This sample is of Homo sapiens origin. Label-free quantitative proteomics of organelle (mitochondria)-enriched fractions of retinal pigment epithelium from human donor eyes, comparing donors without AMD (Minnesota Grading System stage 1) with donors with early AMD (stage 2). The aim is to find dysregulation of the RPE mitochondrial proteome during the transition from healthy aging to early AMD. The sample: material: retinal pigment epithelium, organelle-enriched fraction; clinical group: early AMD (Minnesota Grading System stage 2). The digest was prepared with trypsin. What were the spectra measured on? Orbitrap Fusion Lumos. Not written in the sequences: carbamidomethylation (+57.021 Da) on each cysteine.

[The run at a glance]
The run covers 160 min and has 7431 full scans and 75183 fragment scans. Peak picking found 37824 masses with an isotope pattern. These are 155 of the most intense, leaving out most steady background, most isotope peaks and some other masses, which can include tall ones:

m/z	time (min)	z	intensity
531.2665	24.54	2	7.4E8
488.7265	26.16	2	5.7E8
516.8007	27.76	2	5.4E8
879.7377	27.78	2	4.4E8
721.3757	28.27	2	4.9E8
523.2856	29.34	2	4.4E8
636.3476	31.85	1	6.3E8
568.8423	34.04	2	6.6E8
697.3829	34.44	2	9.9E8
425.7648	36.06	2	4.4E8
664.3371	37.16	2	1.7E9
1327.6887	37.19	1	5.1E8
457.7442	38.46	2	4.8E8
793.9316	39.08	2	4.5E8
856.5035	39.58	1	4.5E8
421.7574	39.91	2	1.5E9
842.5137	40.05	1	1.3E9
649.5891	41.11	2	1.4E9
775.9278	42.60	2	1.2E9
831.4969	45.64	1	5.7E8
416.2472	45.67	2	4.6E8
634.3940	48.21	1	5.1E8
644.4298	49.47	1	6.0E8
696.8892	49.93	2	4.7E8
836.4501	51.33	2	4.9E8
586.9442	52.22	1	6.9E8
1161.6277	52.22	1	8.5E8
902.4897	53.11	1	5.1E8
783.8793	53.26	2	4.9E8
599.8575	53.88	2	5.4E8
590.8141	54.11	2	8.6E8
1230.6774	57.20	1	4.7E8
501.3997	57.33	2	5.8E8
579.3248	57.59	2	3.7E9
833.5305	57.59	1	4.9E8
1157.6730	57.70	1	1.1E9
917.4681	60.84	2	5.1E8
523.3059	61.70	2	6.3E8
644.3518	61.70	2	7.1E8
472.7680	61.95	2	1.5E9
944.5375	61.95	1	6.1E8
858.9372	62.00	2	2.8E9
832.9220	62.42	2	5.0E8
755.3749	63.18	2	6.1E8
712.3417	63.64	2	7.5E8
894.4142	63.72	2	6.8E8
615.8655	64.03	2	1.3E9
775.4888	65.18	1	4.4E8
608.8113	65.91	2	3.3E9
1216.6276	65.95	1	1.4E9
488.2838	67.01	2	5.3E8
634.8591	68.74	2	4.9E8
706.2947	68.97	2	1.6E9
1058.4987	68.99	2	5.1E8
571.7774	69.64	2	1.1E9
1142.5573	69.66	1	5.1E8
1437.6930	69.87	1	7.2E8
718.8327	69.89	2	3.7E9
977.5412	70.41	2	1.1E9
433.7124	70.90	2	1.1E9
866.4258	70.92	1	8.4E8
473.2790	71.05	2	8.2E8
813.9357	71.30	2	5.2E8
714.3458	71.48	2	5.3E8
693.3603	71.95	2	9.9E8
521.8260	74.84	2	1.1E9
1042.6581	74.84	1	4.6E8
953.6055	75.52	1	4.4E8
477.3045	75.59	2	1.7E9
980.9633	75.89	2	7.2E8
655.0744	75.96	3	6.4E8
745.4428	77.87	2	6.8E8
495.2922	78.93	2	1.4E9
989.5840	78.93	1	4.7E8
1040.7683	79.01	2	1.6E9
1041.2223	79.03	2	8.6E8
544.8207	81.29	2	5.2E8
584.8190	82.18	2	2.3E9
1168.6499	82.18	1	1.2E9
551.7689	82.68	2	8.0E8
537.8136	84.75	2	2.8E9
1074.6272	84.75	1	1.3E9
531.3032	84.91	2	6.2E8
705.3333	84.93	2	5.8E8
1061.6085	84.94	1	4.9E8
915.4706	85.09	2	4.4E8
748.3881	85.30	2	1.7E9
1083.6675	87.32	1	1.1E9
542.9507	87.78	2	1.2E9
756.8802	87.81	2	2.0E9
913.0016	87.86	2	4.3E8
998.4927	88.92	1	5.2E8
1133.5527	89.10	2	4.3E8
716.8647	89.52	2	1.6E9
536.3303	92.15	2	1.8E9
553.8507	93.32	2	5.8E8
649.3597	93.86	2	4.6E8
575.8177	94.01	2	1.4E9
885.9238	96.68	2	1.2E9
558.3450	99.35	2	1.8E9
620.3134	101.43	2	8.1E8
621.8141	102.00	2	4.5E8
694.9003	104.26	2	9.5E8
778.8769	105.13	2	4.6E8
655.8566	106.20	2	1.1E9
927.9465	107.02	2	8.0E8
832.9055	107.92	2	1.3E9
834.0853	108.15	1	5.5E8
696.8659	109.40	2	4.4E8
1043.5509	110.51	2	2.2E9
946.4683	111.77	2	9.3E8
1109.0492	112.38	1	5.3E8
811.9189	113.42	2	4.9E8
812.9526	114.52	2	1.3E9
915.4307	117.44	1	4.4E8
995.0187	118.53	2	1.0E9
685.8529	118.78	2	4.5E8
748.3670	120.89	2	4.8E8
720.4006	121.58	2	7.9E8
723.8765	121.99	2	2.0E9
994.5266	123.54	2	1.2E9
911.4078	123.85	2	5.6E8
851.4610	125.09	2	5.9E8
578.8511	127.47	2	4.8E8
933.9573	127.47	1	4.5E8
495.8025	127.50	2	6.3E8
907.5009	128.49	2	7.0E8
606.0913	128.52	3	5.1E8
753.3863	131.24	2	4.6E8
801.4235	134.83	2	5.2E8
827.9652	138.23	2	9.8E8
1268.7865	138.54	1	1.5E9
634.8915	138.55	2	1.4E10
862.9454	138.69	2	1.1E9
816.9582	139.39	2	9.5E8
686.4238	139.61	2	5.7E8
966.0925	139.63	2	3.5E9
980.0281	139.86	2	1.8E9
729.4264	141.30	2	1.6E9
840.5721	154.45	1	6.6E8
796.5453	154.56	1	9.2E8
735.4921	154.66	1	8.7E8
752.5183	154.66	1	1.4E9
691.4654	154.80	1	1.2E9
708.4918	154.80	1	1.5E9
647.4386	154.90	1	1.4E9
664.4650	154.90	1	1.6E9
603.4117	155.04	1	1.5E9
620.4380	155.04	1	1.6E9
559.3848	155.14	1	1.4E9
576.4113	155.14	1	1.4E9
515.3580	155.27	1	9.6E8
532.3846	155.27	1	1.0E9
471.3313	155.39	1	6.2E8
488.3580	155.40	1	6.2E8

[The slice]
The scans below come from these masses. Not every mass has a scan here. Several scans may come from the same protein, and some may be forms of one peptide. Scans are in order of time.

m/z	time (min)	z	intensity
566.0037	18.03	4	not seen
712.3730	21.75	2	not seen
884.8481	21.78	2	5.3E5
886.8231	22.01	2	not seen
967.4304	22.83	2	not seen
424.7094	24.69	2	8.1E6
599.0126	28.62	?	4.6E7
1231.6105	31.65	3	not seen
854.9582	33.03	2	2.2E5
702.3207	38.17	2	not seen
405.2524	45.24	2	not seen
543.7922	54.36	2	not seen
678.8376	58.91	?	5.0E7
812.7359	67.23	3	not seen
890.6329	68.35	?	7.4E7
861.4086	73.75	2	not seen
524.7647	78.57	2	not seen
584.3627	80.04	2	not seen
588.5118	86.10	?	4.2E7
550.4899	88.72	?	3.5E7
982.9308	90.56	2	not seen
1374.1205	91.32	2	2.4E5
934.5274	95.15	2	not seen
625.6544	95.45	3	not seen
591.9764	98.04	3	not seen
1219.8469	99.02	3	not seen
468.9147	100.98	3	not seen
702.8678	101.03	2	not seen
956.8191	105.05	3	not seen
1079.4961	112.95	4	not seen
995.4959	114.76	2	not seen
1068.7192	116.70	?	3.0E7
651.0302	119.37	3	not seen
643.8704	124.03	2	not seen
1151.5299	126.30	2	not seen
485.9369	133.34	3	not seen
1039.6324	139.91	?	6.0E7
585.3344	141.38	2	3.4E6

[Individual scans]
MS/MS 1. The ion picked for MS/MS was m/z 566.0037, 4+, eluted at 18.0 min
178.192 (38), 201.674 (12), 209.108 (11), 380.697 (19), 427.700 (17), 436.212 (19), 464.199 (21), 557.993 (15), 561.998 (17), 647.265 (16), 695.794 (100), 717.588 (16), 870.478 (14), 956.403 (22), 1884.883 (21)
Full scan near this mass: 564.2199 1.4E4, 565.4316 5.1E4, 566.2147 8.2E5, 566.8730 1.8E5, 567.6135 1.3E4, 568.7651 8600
Sequences that fit:
* KRPCNSQPCSQRPDDQCK | 0.60
* something else | 0.40
Ions assigned:
178.192 38 ?
201.674 12 ?
209.108 11 ?
380.697 19 ?
427.700 17 b7-NH3++
436.212 19 b7++
464.199 21 y11+++
557.993 15 ?
561.998 17 ?
647.265 16 y10++
695.794 100 y11++
717.588 16 ?
870.478 14 ?
956.403 22 ?
1884.883 21 ?

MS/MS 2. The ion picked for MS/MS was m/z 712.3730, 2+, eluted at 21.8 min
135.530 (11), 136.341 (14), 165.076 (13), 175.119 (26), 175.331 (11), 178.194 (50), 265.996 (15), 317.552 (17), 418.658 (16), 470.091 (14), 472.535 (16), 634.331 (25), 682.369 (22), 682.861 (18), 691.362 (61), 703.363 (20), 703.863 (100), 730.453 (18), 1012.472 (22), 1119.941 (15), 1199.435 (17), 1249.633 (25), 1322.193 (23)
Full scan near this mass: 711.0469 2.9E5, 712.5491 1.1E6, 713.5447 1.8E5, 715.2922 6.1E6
Sequences that fit: unidentified

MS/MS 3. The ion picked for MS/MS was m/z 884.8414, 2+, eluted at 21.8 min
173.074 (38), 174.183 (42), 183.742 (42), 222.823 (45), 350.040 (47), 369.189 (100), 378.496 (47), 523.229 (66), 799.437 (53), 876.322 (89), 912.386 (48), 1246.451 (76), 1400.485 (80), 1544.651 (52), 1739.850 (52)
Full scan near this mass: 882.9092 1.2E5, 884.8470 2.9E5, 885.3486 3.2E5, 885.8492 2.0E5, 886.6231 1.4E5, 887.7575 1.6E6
Sequences that fit:
* RPDGCGVCGGDDSTCR | 0.60
* something else | 0.40
Ions assigned:
173.074 38 ?
174.183 42 ?
183.742 42 ?
222.823 45 ?
350.040 47 ?
369.189 100 b3
378.496 47 ?
523.229 66 y4
799.437 53 ?
876.322 89 precursor-NH3++
912.386 48 ?
1246.451 76 b12
1400.485 80 y13
1544.651 52 ?
1739.850 52 ?

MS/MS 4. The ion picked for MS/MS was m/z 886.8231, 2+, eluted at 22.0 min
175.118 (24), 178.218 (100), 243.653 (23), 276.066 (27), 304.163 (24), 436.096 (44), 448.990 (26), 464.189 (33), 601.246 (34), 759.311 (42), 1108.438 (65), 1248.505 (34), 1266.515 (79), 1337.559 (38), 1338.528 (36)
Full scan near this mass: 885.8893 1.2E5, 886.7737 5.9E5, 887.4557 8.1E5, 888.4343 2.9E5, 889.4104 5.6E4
Sequences that fit:
* CDCAGTGYEGTHCER | 0.99
Ions assigned:
175.118 24 y1
178.218 100 ?
243.653 23 ?
276.066 27 b2
304.163 24 y2
436.096 44 b3
448.990 26 ?
464.189 33 y3
601.246 34 y4
759.311 42 y6
1108.438 65 y9
1248.505 34 y11-H2O
1266.515 79 y11
1337.559 38 y12
1338.528 36 ?

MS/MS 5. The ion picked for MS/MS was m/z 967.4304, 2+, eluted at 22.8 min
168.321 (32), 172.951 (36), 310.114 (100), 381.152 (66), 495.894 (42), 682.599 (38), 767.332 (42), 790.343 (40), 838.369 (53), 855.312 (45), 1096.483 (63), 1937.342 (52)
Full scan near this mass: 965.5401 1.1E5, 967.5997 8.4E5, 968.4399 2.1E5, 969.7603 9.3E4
Sequences that fit:
* DGHATDEEKLASTSCGQK | 0.90
Ions assigned:
168.321 32 ?
172.951 36 ?
310.114 100 b3
381.152 66 b4
495.894 42 ?
682.599 38 ?
767.332 42 y7
790.343 40 ?
838.369 53 y8
855.312 45 b8
1096.483 63 b10
1937.342 52 ?

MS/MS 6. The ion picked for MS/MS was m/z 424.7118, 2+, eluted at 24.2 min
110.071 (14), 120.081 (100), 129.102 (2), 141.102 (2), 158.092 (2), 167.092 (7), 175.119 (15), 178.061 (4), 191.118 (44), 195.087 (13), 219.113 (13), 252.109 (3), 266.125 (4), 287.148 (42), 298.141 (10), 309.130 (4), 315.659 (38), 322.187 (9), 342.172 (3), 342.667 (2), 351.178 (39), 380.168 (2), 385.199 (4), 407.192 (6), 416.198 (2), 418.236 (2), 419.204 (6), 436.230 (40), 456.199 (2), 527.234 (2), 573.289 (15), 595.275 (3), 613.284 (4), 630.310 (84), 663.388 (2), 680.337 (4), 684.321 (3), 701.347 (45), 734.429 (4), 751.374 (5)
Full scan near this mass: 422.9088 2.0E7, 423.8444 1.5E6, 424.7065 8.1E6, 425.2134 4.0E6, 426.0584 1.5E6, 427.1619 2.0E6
Sequences that fit:
* FAGHNFR | 0.99
Ions assigned:
110.071 14 Imm-H
120.081 100 Imm-F
129.102 2 ?
141.102 2 ?
158.092 2 y1-NH3
167.092 7 GH-CO internal
175.119 15 y1
178.061 4 ?
191.118 44 a2
195.087 13 GH internal
219.113 13 b2
252.109 3 HN internal
266.125 4 AGH internal
287.148 42 y4++
298.141 10 ?
309.130 4 GHN internal
315.659 38 y5++
322.187 9 y2
342.172 3 ?
342.667 2 y6-NH3++
351.178 39 y6++
380.168 2 AGHN internal
385.199 4 ?
407.192 6 ?
416.198 2 precursor-NH3++
418.236 2 ?
419.204 6 y3-NH3
436.230 40 y3
456.199 2 GHNF internal
527.234 2 b5
573.289 15 y4
595.275 3 ?
613.284 4 y5-NH3
630.310 84 y5
663.388 2 ?
680.337 4 ?
684.321 3 y6-NH3
701.347 45 y6
734.429 4 ?
751.374 5 ?

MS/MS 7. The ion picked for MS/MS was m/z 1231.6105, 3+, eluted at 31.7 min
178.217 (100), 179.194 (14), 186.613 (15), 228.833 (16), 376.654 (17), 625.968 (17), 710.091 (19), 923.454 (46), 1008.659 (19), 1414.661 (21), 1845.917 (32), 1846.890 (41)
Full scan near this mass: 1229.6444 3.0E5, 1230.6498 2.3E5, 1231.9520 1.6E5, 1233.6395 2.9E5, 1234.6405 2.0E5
Sequences that fit:
* LQTAYAGEKAEAIQNKEQEVSAAWQALLDACAGR at M+2 | 0.35
* something else | 0.65
Ions assigned:
178.217 100 ?
179.194 14 ?
186.613 15 ?
228.833 16 ?
376.654 17 ?
625.968 17 ?
710.091 19 ?
923.454 46 b17++
1008.659 19 ?
1414.661 21 ?
1845.917 32 b17
1846.890 41 ?

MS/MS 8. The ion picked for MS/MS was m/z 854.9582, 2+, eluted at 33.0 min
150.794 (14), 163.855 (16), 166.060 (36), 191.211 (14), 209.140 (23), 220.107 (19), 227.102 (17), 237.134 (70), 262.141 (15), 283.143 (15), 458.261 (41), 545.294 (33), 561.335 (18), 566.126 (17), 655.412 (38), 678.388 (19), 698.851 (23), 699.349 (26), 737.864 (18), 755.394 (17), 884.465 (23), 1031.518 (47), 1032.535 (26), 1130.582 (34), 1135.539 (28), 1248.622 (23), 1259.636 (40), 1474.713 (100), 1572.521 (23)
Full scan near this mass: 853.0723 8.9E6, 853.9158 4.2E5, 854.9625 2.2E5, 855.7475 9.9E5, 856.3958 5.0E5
Sequences that fit:
* KAIHEVFEVGVTSHR | 0.90
Ions assigned:
150.794 14 ?
163.855 16 ?
166.060 36 ?
191.211 14 ?
209.140 23 ?
220.107 19 ?
227.102 17 ?
237.134 70 ?
262.141 15 ?
283.143 15 ?
458.261 41 ?
545.294 33 ?
561.335 18 ?
566.126 17 ?
655.412 38 ?
678.388 19 b6
698.851 23 y12++
699.349 26 y12++ isotope
737.864 18 ?
755.394 17 y13++
884.465 23 y8
1031.518 47 y9
1032.535 26 ?
1130.582 34 y10
1135.539 28 ?
1248.622 23 ?
1259.636 40 y11
1474.713 100 ?
1572.521 23 ?

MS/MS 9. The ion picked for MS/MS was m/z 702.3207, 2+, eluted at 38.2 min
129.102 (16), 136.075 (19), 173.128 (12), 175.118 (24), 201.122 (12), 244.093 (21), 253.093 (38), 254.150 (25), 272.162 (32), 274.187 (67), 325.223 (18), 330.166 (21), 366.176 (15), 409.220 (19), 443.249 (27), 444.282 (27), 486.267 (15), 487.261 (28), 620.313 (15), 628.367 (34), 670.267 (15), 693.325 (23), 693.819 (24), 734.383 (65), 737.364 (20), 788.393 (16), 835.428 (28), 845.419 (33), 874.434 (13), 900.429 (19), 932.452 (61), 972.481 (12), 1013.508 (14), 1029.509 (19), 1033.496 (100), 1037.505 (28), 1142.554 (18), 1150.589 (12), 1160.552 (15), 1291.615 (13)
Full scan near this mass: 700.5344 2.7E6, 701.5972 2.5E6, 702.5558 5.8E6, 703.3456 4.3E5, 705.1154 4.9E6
Sequences that fit:
* NEMGHTPLDYAR | 0.99
Ions assigned:
129.102 16 ?
136.075 19 Imm-Y
173.128 12 ?
175.118 24 y1
201.122 12 ?
244.093 21 b2
253.093 38 ?
254.150 25 ?
272.162 32 ?
274.187 67 ?
325.223 18 ?
330.166 21 ?
366.176 15 ?
409.220 19 y3
443.249 27 ?
444.282 27 ?
486.267 15 ?
487.261 28 ?
620.313 15 y5-NH3
628.367 34 ?
670.267 15 b6
693.325 23 precursor-H2O++
693.819 24 precursor-NH3++
734.383 65 y6
737.364 20 ?
788.393 16 ?
835.428 28 y7
845.419 33 ?
874.434 13 ?
900.429 19 ?
932.452 61 ?
972.481 12 y8
1013.508 14 ?
1029.509 19 y9
1033.496 100 ?
1037.505 28 ?
1142.554 18 y10-H2O
1150.589 12 ?
1160.552 15 y10
1291.615 13 ?

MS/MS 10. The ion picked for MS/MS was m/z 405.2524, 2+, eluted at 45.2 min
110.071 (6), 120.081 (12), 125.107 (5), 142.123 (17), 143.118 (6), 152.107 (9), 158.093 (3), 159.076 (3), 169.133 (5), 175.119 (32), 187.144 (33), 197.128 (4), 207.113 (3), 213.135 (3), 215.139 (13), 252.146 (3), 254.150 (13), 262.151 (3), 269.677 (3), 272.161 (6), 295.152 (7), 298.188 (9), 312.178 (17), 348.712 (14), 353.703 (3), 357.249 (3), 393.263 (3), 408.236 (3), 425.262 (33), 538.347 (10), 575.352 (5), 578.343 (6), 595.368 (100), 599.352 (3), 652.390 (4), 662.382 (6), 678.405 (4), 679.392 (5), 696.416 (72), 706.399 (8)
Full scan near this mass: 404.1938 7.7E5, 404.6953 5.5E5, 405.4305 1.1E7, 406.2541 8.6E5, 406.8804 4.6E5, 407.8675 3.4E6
Sequences that fit:
* LTGLLHR | 0.99
Ions assigned:
110.071 6 Imm-H
120.081 12 ?
125.107 5 ?
142.123 17 ?
143.118 6 ?
152.107 9 ?
158.093 3 y1-NH3
159.076 3 TG internal
169.133 5 ?
175.119 32 y1
187.144 33 a2
197.128 4 b2-H2O
207.113 3 ?
213.135 3 ?
215.139 13 b2
252.146 3 ?
254.150 13 b3-H2O
262.151 3 ?
269.677 3 y4++
272.161 6 b3
295.152 7 y2-NH3
298.188 9 y5++
312.178 17 y2
348.712 14 y6++
353.703 3 ?
357.249 3 ?
393.263 3 ?
408.236 3 y3-NH3
425.262 33 y3
538.347 10 y4
575.352 5 ?
578.343 6 y5-NH3
595.368 100 y5
599.352 3 ?
652.390 4 ?
662.382 6 ?
678.405 4 y6-H2O
679.392 5 y6-NH3
696.416 72 y6
706.399 8 ?

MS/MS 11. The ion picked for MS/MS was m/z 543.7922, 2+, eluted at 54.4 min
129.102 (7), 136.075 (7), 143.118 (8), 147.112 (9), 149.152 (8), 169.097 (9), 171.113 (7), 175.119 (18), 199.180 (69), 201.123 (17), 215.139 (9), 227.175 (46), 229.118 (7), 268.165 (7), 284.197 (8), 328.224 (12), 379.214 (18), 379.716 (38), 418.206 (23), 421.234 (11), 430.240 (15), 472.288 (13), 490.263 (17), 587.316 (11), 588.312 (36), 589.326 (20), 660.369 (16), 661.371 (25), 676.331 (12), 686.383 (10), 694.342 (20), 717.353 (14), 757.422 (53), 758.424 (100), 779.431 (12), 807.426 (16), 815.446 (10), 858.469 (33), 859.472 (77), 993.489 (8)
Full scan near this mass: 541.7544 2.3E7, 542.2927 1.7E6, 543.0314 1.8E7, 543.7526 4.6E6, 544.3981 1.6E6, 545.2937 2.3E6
Sequences that fit: no peptide assigned
A peptide near this m/z would explain some peaks: LITPAVVSER (2+, m/z 542.82): y1 175.119, b2 227.175, b3 328.224, y4 490.263, y5 589.326, y6 660.369, y7 757.422, y8 858.469

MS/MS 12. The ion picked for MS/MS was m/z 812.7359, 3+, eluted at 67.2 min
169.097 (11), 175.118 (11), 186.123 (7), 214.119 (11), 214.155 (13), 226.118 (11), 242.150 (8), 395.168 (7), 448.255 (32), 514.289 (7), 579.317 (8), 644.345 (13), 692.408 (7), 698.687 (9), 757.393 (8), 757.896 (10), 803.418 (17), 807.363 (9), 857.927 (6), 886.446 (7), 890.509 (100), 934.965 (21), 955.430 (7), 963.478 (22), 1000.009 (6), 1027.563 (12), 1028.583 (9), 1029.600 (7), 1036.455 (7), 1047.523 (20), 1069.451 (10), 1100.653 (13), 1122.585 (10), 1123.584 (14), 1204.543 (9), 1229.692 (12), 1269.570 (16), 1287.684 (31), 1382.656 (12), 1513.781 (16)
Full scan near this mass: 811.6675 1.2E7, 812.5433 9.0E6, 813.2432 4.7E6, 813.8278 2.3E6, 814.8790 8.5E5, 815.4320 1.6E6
Sequences that fit:
* GGVEPAGPGGGSPEPYHPTLGIYAR | 0.99
Ions assigned:
169.097 11 PA internal
175.118 11 y1
186.123 7 a3
214.119 11 b3
214.155 13 ?
226.118 11 PAG internal
242.150 8 ?
395.168 7 ?
448.255 32 ?
514.289 7 y9++
579.317 8 ?
644.345 13 y11++
692.408 7 y6
698.687 9 ?
757.393 8 y13++
757.896 10 y13++ isotope
803.418 17 ?
807.363 9 ?
857.927 6 y16++
886.446 7 y17++
890.509 100 y8
934.965 21 y18++
955.430 7 ?
963.478 22 y19++
1000.009 6 ?
1027.563 12 y9
1028.583 9 ?
1029.600 7 ?
1036.455 7 ?
1047.523 20 y21++
1069.451 10 ?
1100.653 13 ?
1122.585 10 ?
1123.584 14 ?
1204.543 9 ?
1229.692 12 ?
1269.570 16 ?
1287.684 31 y11
1382.656 12 ?
1513.781 16 y13

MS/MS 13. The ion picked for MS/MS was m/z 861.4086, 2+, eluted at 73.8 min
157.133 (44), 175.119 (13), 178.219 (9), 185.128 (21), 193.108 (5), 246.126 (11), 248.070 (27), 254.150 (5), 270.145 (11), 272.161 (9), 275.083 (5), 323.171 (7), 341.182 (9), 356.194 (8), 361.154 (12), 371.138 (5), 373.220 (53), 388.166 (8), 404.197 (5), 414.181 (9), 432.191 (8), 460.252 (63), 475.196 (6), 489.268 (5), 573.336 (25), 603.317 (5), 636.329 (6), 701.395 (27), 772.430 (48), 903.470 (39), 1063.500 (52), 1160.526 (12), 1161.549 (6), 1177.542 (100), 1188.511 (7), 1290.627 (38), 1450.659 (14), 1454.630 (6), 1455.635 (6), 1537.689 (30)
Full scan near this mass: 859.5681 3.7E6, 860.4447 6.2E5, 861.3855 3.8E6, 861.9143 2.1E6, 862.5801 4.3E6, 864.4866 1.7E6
Sequences that fit:
* AISCLNCMAQLSPTR | 0.99
Ions assigned:
157.133 44 a2
175.119 13 y1
178.219 9 ?
185.128 21 b2
193.108 5 ?
246.126 11 ?
248.070 27 SC internal
254.150 5 b3-H2O
270.145 11 ?
272.161 9 b3
275.083 5 NC internal
323.171 7 ?
341.182 9 ?
356.194 8 y3-NH3
361.154 12 ISC internal
371.138 5 ?
373.220 53 y3
388.166 8 CLN internal
404.197 5 a4
414.181 9 b4-H2O
432.191 8 b4
460.252 63 y4
475.196 6 SCLN internal
489.268 5 ?
573.336 25 y5
603.317 5 ?
636.329 6 ?
701.395 27 y6
772.430 48 y7
903.470 39 y8
1063.500 52 y9
1160.526 12 y10-NH3
1161.549 6 ?
1177.542 100 y10
1188.511 7 ?
1290.627 38 y11
1450.659 14 y12
1454.630 6 ?
1455.635 6 ?
1537.689 30 y13

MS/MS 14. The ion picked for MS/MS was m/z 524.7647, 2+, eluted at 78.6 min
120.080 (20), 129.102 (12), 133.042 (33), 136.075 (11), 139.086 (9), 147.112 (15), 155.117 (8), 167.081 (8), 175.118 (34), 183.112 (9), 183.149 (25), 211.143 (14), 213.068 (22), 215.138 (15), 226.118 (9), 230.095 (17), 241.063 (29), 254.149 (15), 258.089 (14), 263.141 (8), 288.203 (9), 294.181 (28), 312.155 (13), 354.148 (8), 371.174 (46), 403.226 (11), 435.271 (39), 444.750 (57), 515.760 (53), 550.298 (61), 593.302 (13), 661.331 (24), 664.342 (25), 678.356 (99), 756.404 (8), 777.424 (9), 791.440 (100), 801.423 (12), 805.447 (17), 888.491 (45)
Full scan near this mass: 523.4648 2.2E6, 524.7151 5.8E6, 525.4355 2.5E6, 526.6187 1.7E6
Sequences that fit:
* CPLQDFLR | 0.99
Ions assigned:
120.080 20 Imm-F
129.102 12 ?
133.042 33 a1
136.075 11 ?
139.086 9 ?
147.112 15 ?
155.117 8 ?
167.081 8 ?
175.118 34 y1
183.112 9 ?
183.149 25 PL-CO internal
211.143 14 PL internal
213.068 22 ?
215.138 15 ?
226.118 9 ?
230.095 17 a2
241.063 29 ?
254.149 15 ?
258.089 14 b2
263.141 8 ?
288.203 9 y2
294.181 28 ?
312.155 13 ?
354.148 8 ?
371.174 46 b3
403.226 11 ?
435.271 39 y3
444.750 57 y7++
515.760 53 precursor-H2O++
550.298 61 y4
593.302 13 ?
661.331 24 y5-NH3
664.342 25 ?
678.356 99 y5
756.404 8 ?
777.424 9 ?
791.440 100 y6
801.423 12 ?
805.447 17 ?
888.491 45 y7

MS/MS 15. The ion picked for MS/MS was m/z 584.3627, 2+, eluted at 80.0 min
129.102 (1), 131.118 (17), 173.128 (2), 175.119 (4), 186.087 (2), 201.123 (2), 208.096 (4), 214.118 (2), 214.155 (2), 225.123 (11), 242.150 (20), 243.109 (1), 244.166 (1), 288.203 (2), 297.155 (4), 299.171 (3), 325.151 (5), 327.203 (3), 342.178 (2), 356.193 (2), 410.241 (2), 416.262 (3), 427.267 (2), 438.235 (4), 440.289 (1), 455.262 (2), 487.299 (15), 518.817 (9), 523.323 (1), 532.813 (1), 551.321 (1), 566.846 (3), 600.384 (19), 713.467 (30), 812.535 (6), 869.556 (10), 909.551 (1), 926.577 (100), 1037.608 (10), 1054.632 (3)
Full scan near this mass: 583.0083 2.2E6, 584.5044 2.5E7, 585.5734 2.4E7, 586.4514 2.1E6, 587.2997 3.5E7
Sequences that fit:
* LQGGVLLAQIR | 0.99
Ions assigned:
129.102 1 ?
131.118 17 ?
173.128 2 ?
175.119 4 y1
186.087 2 QG internal
201.123 2 ?
208.096 4 ?
214.118 2 GGV internal
214.155 2 a2
225.123 11 b2-NH3
242.150 20 b2
243.109 1 QGG internal
244.166 1 ?
288.203 2 y2
297.155 4 ?
299.171 3 b3
325.151 5 ?
327.203 3 GGVL internal
342.178 2 QGGV internal
356.193 2 b4
410.241 2 ?
416.262 3 y3
427.267 2 a5
438.235 4 b5-NH3
440.289 1 ?
455.262 2 b5
487.299 15 y4
518.817 9 ?
523.323 1 ?
532.813 1 ?
551.321 1 b6-NH3
566.846 3 ?
600.384 19 y5
713.467 30 y6
812.535 6 y7
869.556 10 y8
909.551 1 y9-NH3
926.577 100 y9
1037.608 10 y10-NH3
1054.632 3 y10

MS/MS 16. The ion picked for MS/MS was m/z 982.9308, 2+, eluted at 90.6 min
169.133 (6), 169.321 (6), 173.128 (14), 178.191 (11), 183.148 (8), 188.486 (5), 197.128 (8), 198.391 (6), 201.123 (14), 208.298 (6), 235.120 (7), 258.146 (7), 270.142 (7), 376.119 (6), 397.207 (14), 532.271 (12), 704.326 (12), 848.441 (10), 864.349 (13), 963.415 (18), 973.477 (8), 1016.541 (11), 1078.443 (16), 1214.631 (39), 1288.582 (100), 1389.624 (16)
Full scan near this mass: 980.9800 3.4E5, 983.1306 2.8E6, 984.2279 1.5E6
Sequences that fit:
* SLMDETPLDVCGDEEVR | 0.99
Ions assigned:
169.133 6 ?
169.321 6 ?
173.128 14 a2
178.191 11 ?
183.148 8 ?
188.486 5 ?
197.128 8 ?
198.391 6 ?
201.123 14 b2
208.298 6 ?
235.120 7 ?
258.146 7 ?
270.142 7 ?
376.119 6 MDE internal
397.207 14 ?
532.271 12 y4
704.326 12 y6
848.441 10 ?
864.349 13 y7
963.415 18 y8
973.477 8 ?
1016.541 11 ?
1078.443 16 y9
1214.631 39 ?
1288.582 100 y11
1389.624 16 y12

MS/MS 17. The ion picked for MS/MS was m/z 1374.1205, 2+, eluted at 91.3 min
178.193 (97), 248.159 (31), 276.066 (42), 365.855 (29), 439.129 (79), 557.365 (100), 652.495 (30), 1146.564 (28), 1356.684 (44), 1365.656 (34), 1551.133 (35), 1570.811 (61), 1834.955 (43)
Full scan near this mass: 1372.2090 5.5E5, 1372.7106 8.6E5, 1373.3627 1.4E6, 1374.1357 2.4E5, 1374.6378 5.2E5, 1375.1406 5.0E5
Sequences that fit:
* CDYMDEVTYGELEKEEAQPIVTK | 0.90
Ions assigned:
178.193 97 ?
248.159 31 y2
276.066 42 b2
365.855 29 ?
439.129 79 b3
557.365 100 y5
652.495 30 ?
1146.564 28 y20-NH3++
1356.684 44 ?
1365.656 34 ?
1551.133 35 ?
1570.811 61 y14
1834.955 43 y16

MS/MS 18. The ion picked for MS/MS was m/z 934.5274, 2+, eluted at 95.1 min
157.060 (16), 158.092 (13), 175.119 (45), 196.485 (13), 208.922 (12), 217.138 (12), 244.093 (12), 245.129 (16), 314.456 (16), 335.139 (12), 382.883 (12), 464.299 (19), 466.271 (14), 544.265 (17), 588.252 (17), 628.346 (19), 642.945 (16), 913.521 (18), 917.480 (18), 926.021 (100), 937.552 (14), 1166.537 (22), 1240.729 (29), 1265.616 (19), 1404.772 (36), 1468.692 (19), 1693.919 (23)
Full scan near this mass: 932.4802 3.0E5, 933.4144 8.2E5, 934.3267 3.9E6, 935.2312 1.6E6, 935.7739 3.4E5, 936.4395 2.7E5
Sequences that fit:
* PPLRPQQNPVLPVAGER | 0.85
* something else | 0.15
Ions assigned:
157.060 16 ?
158.092 13 y1-NH3
175.119 45 y1
196.485 13 ?
208.922 12 ?
217.138 12 ?
244.093 12 ?
245.129 16 ?
314.456 16 ?
335.139 12 ?
382.883 12 ?
464.299 19 b4
466.271 14 b8++
544.265 17 ?
588.252 17 ?
628.346 19 y6
642.945 16 ?
913.521 18 b8-H2O
917.480 18 ?
926.021 100 precursor-NH3++
937.552 14 y9
1166.537 22 ?
1240.729 29 b11
1265.616 19 ?
1404.772 36 y13
1468.692 19 ?
1693.919 23 b16

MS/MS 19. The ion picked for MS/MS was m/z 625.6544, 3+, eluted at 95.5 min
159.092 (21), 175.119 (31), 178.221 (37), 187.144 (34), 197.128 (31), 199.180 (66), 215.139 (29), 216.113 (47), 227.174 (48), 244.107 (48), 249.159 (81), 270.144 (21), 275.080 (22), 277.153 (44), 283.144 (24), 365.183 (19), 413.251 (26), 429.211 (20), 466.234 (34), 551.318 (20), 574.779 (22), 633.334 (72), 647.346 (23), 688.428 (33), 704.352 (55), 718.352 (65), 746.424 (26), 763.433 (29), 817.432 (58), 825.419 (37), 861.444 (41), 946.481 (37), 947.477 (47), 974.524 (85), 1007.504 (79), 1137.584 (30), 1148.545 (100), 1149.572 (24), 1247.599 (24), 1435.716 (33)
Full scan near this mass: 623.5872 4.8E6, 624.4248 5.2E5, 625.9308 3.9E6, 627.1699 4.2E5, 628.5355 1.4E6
Sequences that fit:
* TPAVSISCLELSNNLEK | 0.90
Ions assigned:
159.092 21 ?
175.119 31 ?
178.221 37 ?
187.144 34 ?
197.128 31 ?
199.180 66 ?
215.139 29 ?
216.113 47 ?
227.174 48 ?
244.107 48 ?
249.159 81 ?
270.144 21 b3
275.080 22 ?
277.153 44 ?
283.144 24 ?
365.183 19 ?
413.251 26 ?
429.211 20 ?
466.234 34 ?
551.318 20 b6-H2O
574.779 22 ?
633.334 72 ?
647.346 23 ?
688.428 33 ?
704.352 55 y6
718.352 65 ?
746.424 26 ?
763.433 29 ?
817.432 58 y7
825.419 37 ?
861.444 41 ?
946.481 37 y8
947.477 47 ?
974.524 85 ?
1007.504 79 ?
1137.584 30 ?
1148.545 100 ?
1149.572 24 ?
1247.599 24 ?
1435.716 33 ?

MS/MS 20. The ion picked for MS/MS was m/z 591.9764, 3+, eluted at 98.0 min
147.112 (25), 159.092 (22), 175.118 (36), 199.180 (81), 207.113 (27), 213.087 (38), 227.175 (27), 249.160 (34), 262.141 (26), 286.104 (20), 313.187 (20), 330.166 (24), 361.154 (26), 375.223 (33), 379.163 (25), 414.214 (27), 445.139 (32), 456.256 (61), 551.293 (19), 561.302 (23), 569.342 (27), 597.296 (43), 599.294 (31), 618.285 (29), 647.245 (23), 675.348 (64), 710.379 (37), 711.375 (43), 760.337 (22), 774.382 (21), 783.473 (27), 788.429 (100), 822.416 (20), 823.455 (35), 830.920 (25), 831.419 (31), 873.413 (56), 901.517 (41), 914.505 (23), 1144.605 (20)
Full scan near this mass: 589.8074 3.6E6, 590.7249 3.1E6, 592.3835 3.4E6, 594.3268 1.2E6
Sequences that fit:
* ILDKCNEIINWLDK | 0.99
Ions assigned:
147.112 25 y1
159.092 22 Imm-W
175.118 36 ?
199.180 81 a2
207.113 27 ?
213.087 38 ?
227.175 27 b2
249.160 34 ?
262.141 26 y2
286.104 20 ?
313.187 20 ?
330.166 24 ?
361.154 26 ?
375.223 33 y3
379.163 25 ?
414.214 27 INW internal
445.139 32 ?
456.256 61 ?
551.293 19 ?
561.302 23 y4
569.342 27 ?
597.296 43 ?
599.294 31 ?
618.285 29 ?
647.245 23 ?
675.348 64 y5
710.379 37 ?
711.375 43 ?
760.337 22 ?
774.382 21 y12++
783.473 27 ?
788.429 100 y6
822.416 20 y13-NH3++
823.455 35 ?
830.920 25 y13++
831.419 31 y13++ isotope
873.413 56 b7
901.517 41 y7
914.505 23 ?
1144.605 20 y9

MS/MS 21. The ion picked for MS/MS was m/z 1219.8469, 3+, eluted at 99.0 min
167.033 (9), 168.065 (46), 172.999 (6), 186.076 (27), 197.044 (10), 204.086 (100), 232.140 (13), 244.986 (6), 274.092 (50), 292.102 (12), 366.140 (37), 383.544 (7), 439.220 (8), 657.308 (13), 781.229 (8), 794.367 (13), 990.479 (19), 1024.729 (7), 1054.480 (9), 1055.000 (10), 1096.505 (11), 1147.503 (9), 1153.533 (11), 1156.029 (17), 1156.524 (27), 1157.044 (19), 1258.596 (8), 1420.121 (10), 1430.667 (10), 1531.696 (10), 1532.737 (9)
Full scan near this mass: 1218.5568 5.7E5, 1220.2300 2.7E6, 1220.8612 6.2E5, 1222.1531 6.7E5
Sequences that fit:
* YSLN[+1548.5448]VTYNYPVHYFDGR at M+1 | 0.90
Ions assigned:
167.033 9 ?
168.065 46 oxonium HexNAc-2H2O
172.999 6 ?
186.076 27 oxonium HexNAc-H2O
197.044 10 ?
204.086 100 oxonium HexNAc
232.140 13 y2
244.986 6 ?
274.092 50 oxonium NeuAc-H2O
292.102 12 oxonium NeuAc
366.140 37 oxonium HexHexNAc
383.544 7 ?
439.220 8 ?
657.308 13 y5
781.229 8 ?
794.367 13 y6
990.479 19 y8
1024.729 7 ?
1054.480 9 Y0++
1055.000 10 ?
1096.505 11 ?
1147.503 9 ?
1153.533 11 y9
1156.029 17 Y1++
1156.524 27 Y1++ isotope
1157.044 19 ?
1258.596 8 ?
1420.121 10 ?
1430.667 10 y11
1531.696 10 y12
1532.737 9 ?

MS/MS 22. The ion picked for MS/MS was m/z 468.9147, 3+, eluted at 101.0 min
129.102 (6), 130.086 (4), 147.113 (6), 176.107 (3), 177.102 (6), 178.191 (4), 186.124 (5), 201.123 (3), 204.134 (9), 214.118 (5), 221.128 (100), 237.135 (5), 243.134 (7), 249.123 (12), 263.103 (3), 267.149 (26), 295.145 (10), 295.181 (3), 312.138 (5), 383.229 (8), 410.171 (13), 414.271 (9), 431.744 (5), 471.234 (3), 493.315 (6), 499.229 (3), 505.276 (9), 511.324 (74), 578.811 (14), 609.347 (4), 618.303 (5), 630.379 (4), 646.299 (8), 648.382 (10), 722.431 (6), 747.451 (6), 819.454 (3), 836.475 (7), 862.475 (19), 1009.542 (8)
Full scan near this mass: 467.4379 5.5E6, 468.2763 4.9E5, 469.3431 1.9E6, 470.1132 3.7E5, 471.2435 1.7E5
Sequences that fit:
* TFFFDVHPPLGK | 0.99
Ions assigned:
129.102 6 y1-H2O
130.086 4 y1-NH3
147.113 6 y1
176.107 3 ?
177.102 6 ?
178.191 4 ?
186.124 5 y2-H2O
201.123 3 ?
204.134 9 y2
214.118 5 ?
221.128 100 a2
237.135 5 VH internal
243.134 7 ?
249.123 12 b2
263.103 3 FD internal
267.149 26 FF-CO internal
295.145 10 FF internal
295.181 3 ?
312.138 5 ?
383.229 8 ?
410.171 13 FFD internal
414.271 9 y4
431.744 5 y8++
471.234 3 ?
493.315 6 ?
499.229 3 FDVH internal
505.276 9 y9++
511.324 74 y5
578.811 14 y10++
609.347 4 ?
618.303 5 ?
630.379 4 ?
646.299 8 ?
648.382 10 y6
722.431 6 ?
747.451 6 y7
819.454 3 ?
836.475 7 ?
862.475 19 y8
1009.542 8 y9

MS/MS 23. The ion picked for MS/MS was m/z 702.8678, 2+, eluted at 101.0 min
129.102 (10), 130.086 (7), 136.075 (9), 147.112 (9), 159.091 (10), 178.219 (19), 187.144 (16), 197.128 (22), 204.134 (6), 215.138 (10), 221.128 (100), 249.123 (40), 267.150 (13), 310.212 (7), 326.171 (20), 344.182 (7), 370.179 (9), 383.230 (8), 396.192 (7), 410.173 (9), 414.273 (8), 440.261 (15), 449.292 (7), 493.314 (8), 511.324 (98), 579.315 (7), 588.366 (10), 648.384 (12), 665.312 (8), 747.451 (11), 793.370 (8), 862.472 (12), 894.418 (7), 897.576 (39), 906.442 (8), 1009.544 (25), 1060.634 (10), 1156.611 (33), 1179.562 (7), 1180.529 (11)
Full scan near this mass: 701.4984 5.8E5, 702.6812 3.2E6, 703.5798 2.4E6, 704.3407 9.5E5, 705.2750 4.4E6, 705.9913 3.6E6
Same neutral mass as scan 22, at another charge and at about the same time. Recurring here: that scan's y1, y2, y4, y5, y6, y7, y8 and y9.
Sequences that fit:
* TFFFDVHPPLGK | 0.99
Ions assigned:
129.102 10 y1-H2O
130.086 7 y1-NH3
136.075 9 ?
147.112 9 y1
159.091 10 ?
178.219 19 ?
187.144 16 ?
197.128 22 ?
204.134 6 y2
215.138 10 ?
221.128 100 a2
249.123 40 b2
267.150 13 ?
310.212 7 ?
326.171 20 ?
344.182 7 ?
370.179 9 ?
383.230 8 ?
396.192 7 b3
410.173 9 FFD internal
414.273 8 y4
440.261 15 ?
449.292 7 ?
493.314 8 ?
511.324 98 y5
579.315 7 ?
588.366 10 ?
648.384 12 y6
665.312 8 ?
747.451 11 y7
793.370 8 ?
862.472 12 y8
894.418 7 b7
897.576 39 ?
906.442 8 ?
1009.544 25 y9
1060.634 10 ?
1156.611 33 y10
1179.562 7 ?
1180.529 11 ?
Probably mixed in: LTEYPLVINTLK (2+, m/z 702.41): b2 215.138, b3 344.182, y5 588.366, y8 897.576, y9 1060.634

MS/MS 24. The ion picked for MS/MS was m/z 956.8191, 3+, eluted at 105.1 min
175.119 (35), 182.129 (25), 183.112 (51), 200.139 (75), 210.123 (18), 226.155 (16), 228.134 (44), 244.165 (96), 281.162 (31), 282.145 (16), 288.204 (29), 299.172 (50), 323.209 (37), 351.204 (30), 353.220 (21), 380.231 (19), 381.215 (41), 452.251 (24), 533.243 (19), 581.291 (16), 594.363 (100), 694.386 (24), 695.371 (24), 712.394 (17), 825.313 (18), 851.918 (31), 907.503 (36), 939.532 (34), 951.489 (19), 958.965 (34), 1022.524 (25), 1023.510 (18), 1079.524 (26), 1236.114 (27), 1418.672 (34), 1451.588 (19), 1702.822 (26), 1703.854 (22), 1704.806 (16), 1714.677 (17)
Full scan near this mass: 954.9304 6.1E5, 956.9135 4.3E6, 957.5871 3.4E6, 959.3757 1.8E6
Sequences that fit:
* QVAVAELLENVGQVNEH[+15.9949]DGGAQPGPVPK | 0.40
* something else | 0.60
Ions assigned:
175.119 35 ?
182.129 25 ?
183.112 51 ?
200.139 75 a2
210.123 18 b2-H2O
226.155 16 y2-H2O
228.134 44 b2
244.165 96 y2
281.162 31 b3-H2O
282.145 16 b3-NH3
288.204 29 ?
299.172 50 b3
323.209 37 ?
351.204 30 PGPV internal
353.220 21 ?
380.231 19 b4-H2O
381.215 41 b4-NH3
452.251 24 b5-NH3
533.243 19 ?
581.291 16 b6-NH3
594.363 100 y6
694.386 24 b7-NH3
695.371 24 ?
712.394 17 ?
825.313 18 ?
851.918 31 y17++
907.503 36 y10
939.532 34 ?
951.489 19 ?
958.965 34 ?
1022.524 25 y11
1023.510 18 ?
1079.524 26 y21++
1236.114 27 y24++
1418.672 34 y14
1451.588 19 ?
1702.822 26 y17
1703.854 22 ?
1704.806 16 ?
1714.677 17 ?

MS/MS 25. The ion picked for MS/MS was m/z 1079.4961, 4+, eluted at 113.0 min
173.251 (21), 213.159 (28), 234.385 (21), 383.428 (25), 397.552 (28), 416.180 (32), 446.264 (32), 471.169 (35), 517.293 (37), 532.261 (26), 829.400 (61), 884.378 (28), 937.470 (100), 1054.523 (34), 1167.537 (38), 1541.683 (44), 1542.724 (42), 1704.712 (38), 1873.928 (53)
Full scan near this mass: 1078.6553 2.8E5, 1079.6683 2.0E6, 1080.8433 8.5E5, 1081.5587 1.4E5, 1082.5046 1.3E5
Sequences that fit:
* SAGAEVKGEPEEDLEYFECSNVPVSTINHAFSSSEAGIEK at M+1 | 0.60
* something else | 0.40
Ions assigned:
173.251 21 ?
213.159 28 ?
234.385 21 ?
383.428 25 ?
397.552 28 ?
416.180 32 b5
446.264 32 y4
471.169 35 PEED internal
517.293 37 y5
532.261 26 ?
829.400 61 b9
884.378 28 ?
937.470 100 y18++
1054.523 34 y10
1167.537 38 y22++
1541.683 44 b15
1542.724 42 ?
1704.712 38 ?
1873.928 53 y18

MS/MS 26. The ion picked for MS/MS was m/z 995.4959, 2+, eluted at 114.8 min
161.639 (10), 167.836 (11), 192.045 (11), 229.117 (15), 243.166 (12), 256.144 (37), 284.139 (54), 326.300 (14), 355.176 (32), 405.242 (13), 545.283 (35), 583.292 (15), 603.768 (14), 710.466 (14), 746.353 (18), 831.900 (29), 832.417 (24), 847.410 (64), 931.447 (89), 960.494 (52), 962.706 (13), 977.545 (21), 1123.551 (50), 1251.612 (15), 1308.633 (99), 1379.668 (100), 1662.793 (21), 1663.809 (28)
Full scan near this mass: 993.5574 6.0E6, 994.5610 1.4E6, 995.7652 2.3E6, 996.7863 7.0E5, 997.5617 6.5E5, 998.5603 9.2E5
Sequences that fit:
* IDVPWAGQYITSNPCIR | 0.99
Ions assigned:
161.639 10 ?
167.836 11 ?
192.045 11 ?
229.117 15 b2
243.166 12 ?
256.144 37 PW-CO internal
284.139 54 PW internal
326.300 14 ?
355.176 32 PWA internal
405.242 13 ?
545.283 35 y4
583.292 15 ?
603.768 14 ?
710.466 14 ?
746.353 18 y6
831.900 29 y14++
832.417 24 ?
847.410 64 y7
931.447 89 ?
960.494 52 y8
962.706 13 ?
977.545 21 ?
1123.551 50 y9
1251.612 15 y10
1308.633 99 y11
1379.668 100 y12
1662.793 21 y14
1663.809 28 y14 isotope

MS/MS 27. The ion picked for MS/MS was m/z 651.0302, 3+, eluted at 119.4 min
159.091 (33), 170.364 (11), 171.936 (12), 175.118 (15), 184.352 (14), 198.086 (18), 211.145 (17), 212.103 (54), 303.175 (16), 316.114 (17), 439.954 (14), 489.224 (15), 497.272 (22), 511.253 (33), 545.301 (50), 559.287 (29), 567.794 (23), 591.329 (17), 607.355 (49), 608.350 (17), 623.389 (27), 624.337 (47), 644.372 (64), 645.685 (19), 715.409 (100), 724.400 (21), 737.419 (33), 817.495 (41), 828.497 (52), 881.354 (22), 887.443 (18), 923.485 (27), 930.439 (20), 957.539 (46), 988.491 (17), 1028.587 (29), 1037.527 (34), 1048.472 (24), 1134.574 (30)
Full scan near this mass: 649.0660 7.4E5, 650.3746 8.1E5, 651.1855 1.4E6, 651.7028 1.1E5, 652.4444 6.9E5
Sequences that fit:
* LLSHGVPLPNWLINSYK | 0.90
Ions assigned:
159.091 33 Imm-W
170.364 11 ?
171.936 12 ?
175.118 15 ?
184.352 14 ?
198.086 18 ?
211.145 17 ?
212.103 54 ?
303.175 16 ?
316.114 17 ?
439.954 14 ?
489.224 15 ?
497.272 22 ?
511.253 33 y4
545.301 50 ?
559.287 29 y9-NH3++
567.794 23 y9++
591.329 17 ?
607.355 49 b6
608.350 17 ?
623.389 27 ?
624.337 47 y5
644.372 64 ?
645.685 19 ?
715.409 100 ?
724.400 21 ?
737.419 33 y6
817.495 41 b8
828.497 52 ?
881.354 22 ?
887.443 18 ?
923.485 27 y7
930.439 20 ?
957.539 46 ?
988.491 17 ?
1028.587 29 b10
1037.527 34 y8
1048.472 24 ?
1134.574 30 y9

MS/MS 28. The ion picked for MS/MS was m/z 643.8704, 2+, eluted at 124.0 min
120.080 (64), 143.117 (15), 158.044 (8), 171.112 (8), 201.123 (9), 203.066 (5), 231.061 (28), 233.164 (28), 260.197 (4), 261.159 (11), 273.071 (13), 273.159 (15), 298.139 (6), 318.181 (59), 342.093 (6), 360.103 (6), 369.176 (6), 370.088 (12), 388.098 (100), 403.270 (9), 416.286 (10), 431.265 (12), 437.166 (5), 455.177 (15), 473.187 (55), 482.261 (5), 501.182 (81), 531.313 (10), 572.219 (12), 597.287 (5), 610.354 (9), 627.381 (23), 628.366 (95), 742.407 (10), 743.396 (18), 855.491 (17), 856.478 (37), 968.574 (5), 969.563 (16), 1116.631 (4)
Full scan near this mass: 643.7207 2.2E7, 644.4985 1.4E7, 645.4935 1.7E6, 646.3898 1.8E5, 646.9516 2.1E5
Sequences that fit: not identified
A peptide near this m/z would explain some peaks: GLFIIDPNGVIK (2+, m/z 643.38): b2 171.112, y2 260.197, b3 318.181, y4 416.286, b4 431.265, y6 627.381, y7 742.407, y8 855.491, y9 968.574

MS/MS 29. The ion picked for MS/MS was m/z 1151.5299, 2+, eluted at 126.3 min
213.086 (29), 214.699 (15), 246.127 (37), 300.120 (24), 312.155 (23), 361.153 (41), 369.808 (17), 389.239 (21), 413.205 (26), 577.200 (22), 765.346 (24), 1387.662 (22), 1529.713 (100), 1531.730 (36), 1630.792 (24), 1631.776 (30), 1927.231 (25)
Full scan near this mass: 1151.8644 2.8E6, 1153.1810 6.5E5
Sequences that fit:
* CLSPDVTPCFCTINFTLEK | 0.60
* something else | 0.40
Ions assigned:
213.086 29 PD internal
214.699 15 ?
246.127 37 a2
300.120 24 SPD internal
312.155 23 PDV internal
361.153 41 b3
369.808 17 ?
389.239 21 y3
413.205 26 LSPD internal
577.200 22 ?
765.346 24 y12++
1387.662 22 ?
1529.713 100 y12
1531.730 36 ?
1630.792 24 ?
1631.776 30 ?
1927.231 25 ?

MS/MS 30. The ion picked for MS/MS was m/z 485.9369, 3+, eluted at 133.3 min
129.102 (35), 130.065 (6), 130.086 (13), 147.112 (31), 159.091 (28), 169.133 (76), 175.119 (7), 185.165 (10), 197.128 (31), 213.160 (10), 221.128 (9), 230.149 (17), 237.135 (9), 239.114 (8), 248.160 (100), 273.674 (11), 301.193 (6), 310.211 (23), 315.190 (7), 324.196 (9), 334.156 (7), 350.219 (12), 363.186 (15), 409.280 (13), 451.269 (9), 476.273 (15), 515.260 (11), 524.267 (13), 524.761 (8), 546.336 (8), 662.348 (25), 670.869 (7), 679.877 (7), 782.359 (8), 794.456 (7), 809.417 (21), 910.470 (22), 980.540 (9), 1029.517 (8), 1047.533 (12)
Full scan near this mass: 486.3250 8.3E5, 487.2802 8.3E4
Sequences that fit:
* PVLVHTFWIDTK | 0.99
Ions assigned:
129.102 35 y1-H2O
130.065 6 ?
130.086 13 y1-NH3
147.112 31 y1
159.091 28 Imm-W
169.133 76 a2
175.119 7 ?
185.165 10 VL-CO internal
197.128 31 b2
213.160 10 VL internal
221.128 9 ?
230.149 17 y2-H2O
237.135 9 VH internal
239.114 8 HT internal
248.160 100 y2
273.674 11 b5++
301.193 6 ?
310.211 23 b3
315.190 7 b6-H2O++
324.196 9 b6++
334.156 7 FW internal
350.219 12 LVH internal
363.186 15 y3
409.280 13 b4
451.269 9 LVHT internal
476.273 15 y4
515.260 11 y8-H2O++
524.267 13 y8++
524.761 8 ?
546.336 8 b5
662.348 25 y5
670.869 7 y11-H2O++
679.877 7 y11++
782.359 8 ?
794.456 7 b7
809.417 21 y6
910.470 22 y7
980.540 9 b8
1029.517 8 y8-H2O
1047.533 12 y8

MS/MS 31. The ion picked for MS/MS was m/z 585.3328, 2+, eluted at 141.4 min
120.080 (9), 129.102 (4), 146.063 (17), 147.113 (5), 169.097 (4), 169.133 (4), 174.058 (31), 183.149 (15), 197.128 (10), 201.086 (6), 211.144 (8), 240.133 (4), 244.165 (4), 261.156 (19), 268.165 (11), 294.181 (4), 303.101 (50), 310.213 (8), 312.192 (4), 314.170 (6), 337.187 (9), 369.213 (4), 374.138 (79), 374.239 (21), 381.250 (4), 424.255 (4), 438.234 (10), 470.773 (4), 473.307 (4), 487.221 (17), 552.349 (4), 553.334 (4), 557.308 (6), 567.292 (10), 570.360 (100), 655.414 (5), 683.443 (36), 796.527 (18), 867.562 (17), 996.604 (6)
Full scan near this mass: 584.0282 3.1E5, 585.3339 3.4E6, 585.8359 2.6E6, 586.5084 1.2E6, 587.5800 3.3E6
Sequences that fit:
* [+42.0106]-MEALIPVINK | 0.99
Ions assigned:
120.080 9 ?
129.102 4 y1-H2O
146.063 17 a1
147.113 5 y1
169.097 4 ?
169.133 4 PV-CO internal
174.058 31 b1
183.149 15 IP-CO internal
197.128 10 PV internal
201.086 6 EA internal
211.144 8 IP internal
240.133 4 ?
244.165 4 ?
261.156 19 y2
268.165 11 ?
294.181 4 ?
303.101 50 b2
310.213 8 IPV internal
312.192 4 ?
314.170 6 EAL internal
337.187 9 ?
369.213 4 ?
374.138 79 b3
374.239 21 y3
381.250 4 ?
424.255 4 PVIN internal
438.234 10 ?
470.773 4 ?
473.307 4 y4
487.221 17 b4
552.349 4 ?
553.334 4 y5-NH3
557.308 6 ?
567.292 10 ?
570.360 100 y5
655.414 5 ?
683.443 36 y6
796.527 18 y7
867.562 17 y8
996.604 6 y9

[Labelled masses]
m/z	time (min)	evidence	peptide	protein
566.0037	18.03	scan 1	KRPCNSQPCSQRPDDQCK (uncertain)	ADAMTSL4, if the peptide is right
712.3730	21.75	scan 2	unlabelled	-
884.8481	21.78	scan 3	RPDGCGVCGGDDSTCR (uncertain)	ADAMTSL4, if the peptide is right
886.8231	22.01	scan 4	CDCAGTGYEGTHCER	CRB2
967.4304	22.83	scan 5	DGHATDEEKLASTSCGQK	TACC1
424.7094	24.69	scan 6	FAGHNFR	ENO2
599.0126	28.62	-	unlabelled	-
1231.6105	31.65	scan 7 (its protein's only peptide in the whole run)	LQTAYAGEKAEAIQNKEQEVSAAWQALLDACAGR at M+2 (only a guess)	SPTB, if the peptide is right (rests on one peptide)
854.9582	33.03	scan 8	KAIHEVFEVGVTSHR	RRAGC
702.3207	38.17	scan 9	NEMGHTPLDYAR	CLPB
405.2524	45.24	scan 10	LTGLLHR	HADHB
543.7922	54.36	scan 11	unlabelled	-
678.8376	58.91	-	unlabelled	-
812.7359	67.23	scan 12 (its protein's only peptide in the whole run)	GGVEPAGPGGGSPEPYHPTLGIYAR	LHFPL2 (rests on one peptide)
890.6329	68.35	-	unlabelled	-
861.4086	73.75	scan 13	AISCLNCMAQLSPTR	WFS1
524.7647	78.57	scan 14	CPLQDFLR	ACP2
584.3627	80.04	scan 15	LQGGVLLAQIR	ACP2
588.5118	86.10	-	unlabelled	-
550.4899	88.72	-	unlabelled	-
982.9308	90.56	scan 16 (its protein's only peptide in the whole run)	SLMDETPLDVCGDEEVR	PPP1R16A (rests on one peptide)
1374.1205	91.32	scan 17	CDYMDEVTYGELEKEEAQPIVTK	HNRNPUL2
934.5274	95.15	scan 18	PPLRPQQNPVLPVAGER	MARS1
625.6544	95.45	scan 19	TPAVSISCLELSNNLEK	SLC30A1
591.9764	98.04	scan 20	ILDKCNEIINWLDK	HSPA8
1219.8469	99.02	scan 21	YSLN[+1548.5448]VTYNYPVHYFDGR at M+1	TMEM30A
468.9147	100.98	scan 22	TFFFDVHPPLGK	POMT2
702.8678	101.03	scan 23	TFFFDVHPPLGK	POMT2
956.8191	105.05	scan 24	QVAVAELLENVGQVNEH[+15.9949]DGGAQPGPVPK (only a guess)	WFS1, if the peptide is right
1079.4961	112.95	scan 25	SAGAEVKGEPEEDLEYFECSNVPVSTINHAFSSSEAGIEK at M+1 (uncertain)	TACC1, if the peptide is right
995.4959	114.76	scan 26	IDVPWAGQYITSNPCIR	RNLS
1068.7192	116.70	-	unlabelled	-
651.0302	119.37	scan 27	LLSHGVPLPNWLINSYK	NUP160
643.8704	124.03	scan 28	unlabelled	-
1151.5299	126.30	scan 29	CLSPDVTPCFCTINFTLEK (uncertain)	TMEM30A, if the peptide is right
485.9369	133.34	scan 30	PVLVHTFWIDTK	MTX1
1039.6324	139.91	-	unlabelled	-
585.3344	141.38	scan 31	[+42.0106]-MEALIPVINK	DNM1L

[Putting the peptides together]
- Scans 14 and 15: 2 peptides of Lysosomal acid phosphatase (ACP2, P11117). These scans cover residues 255-265 and 349-356 of its 423 residues.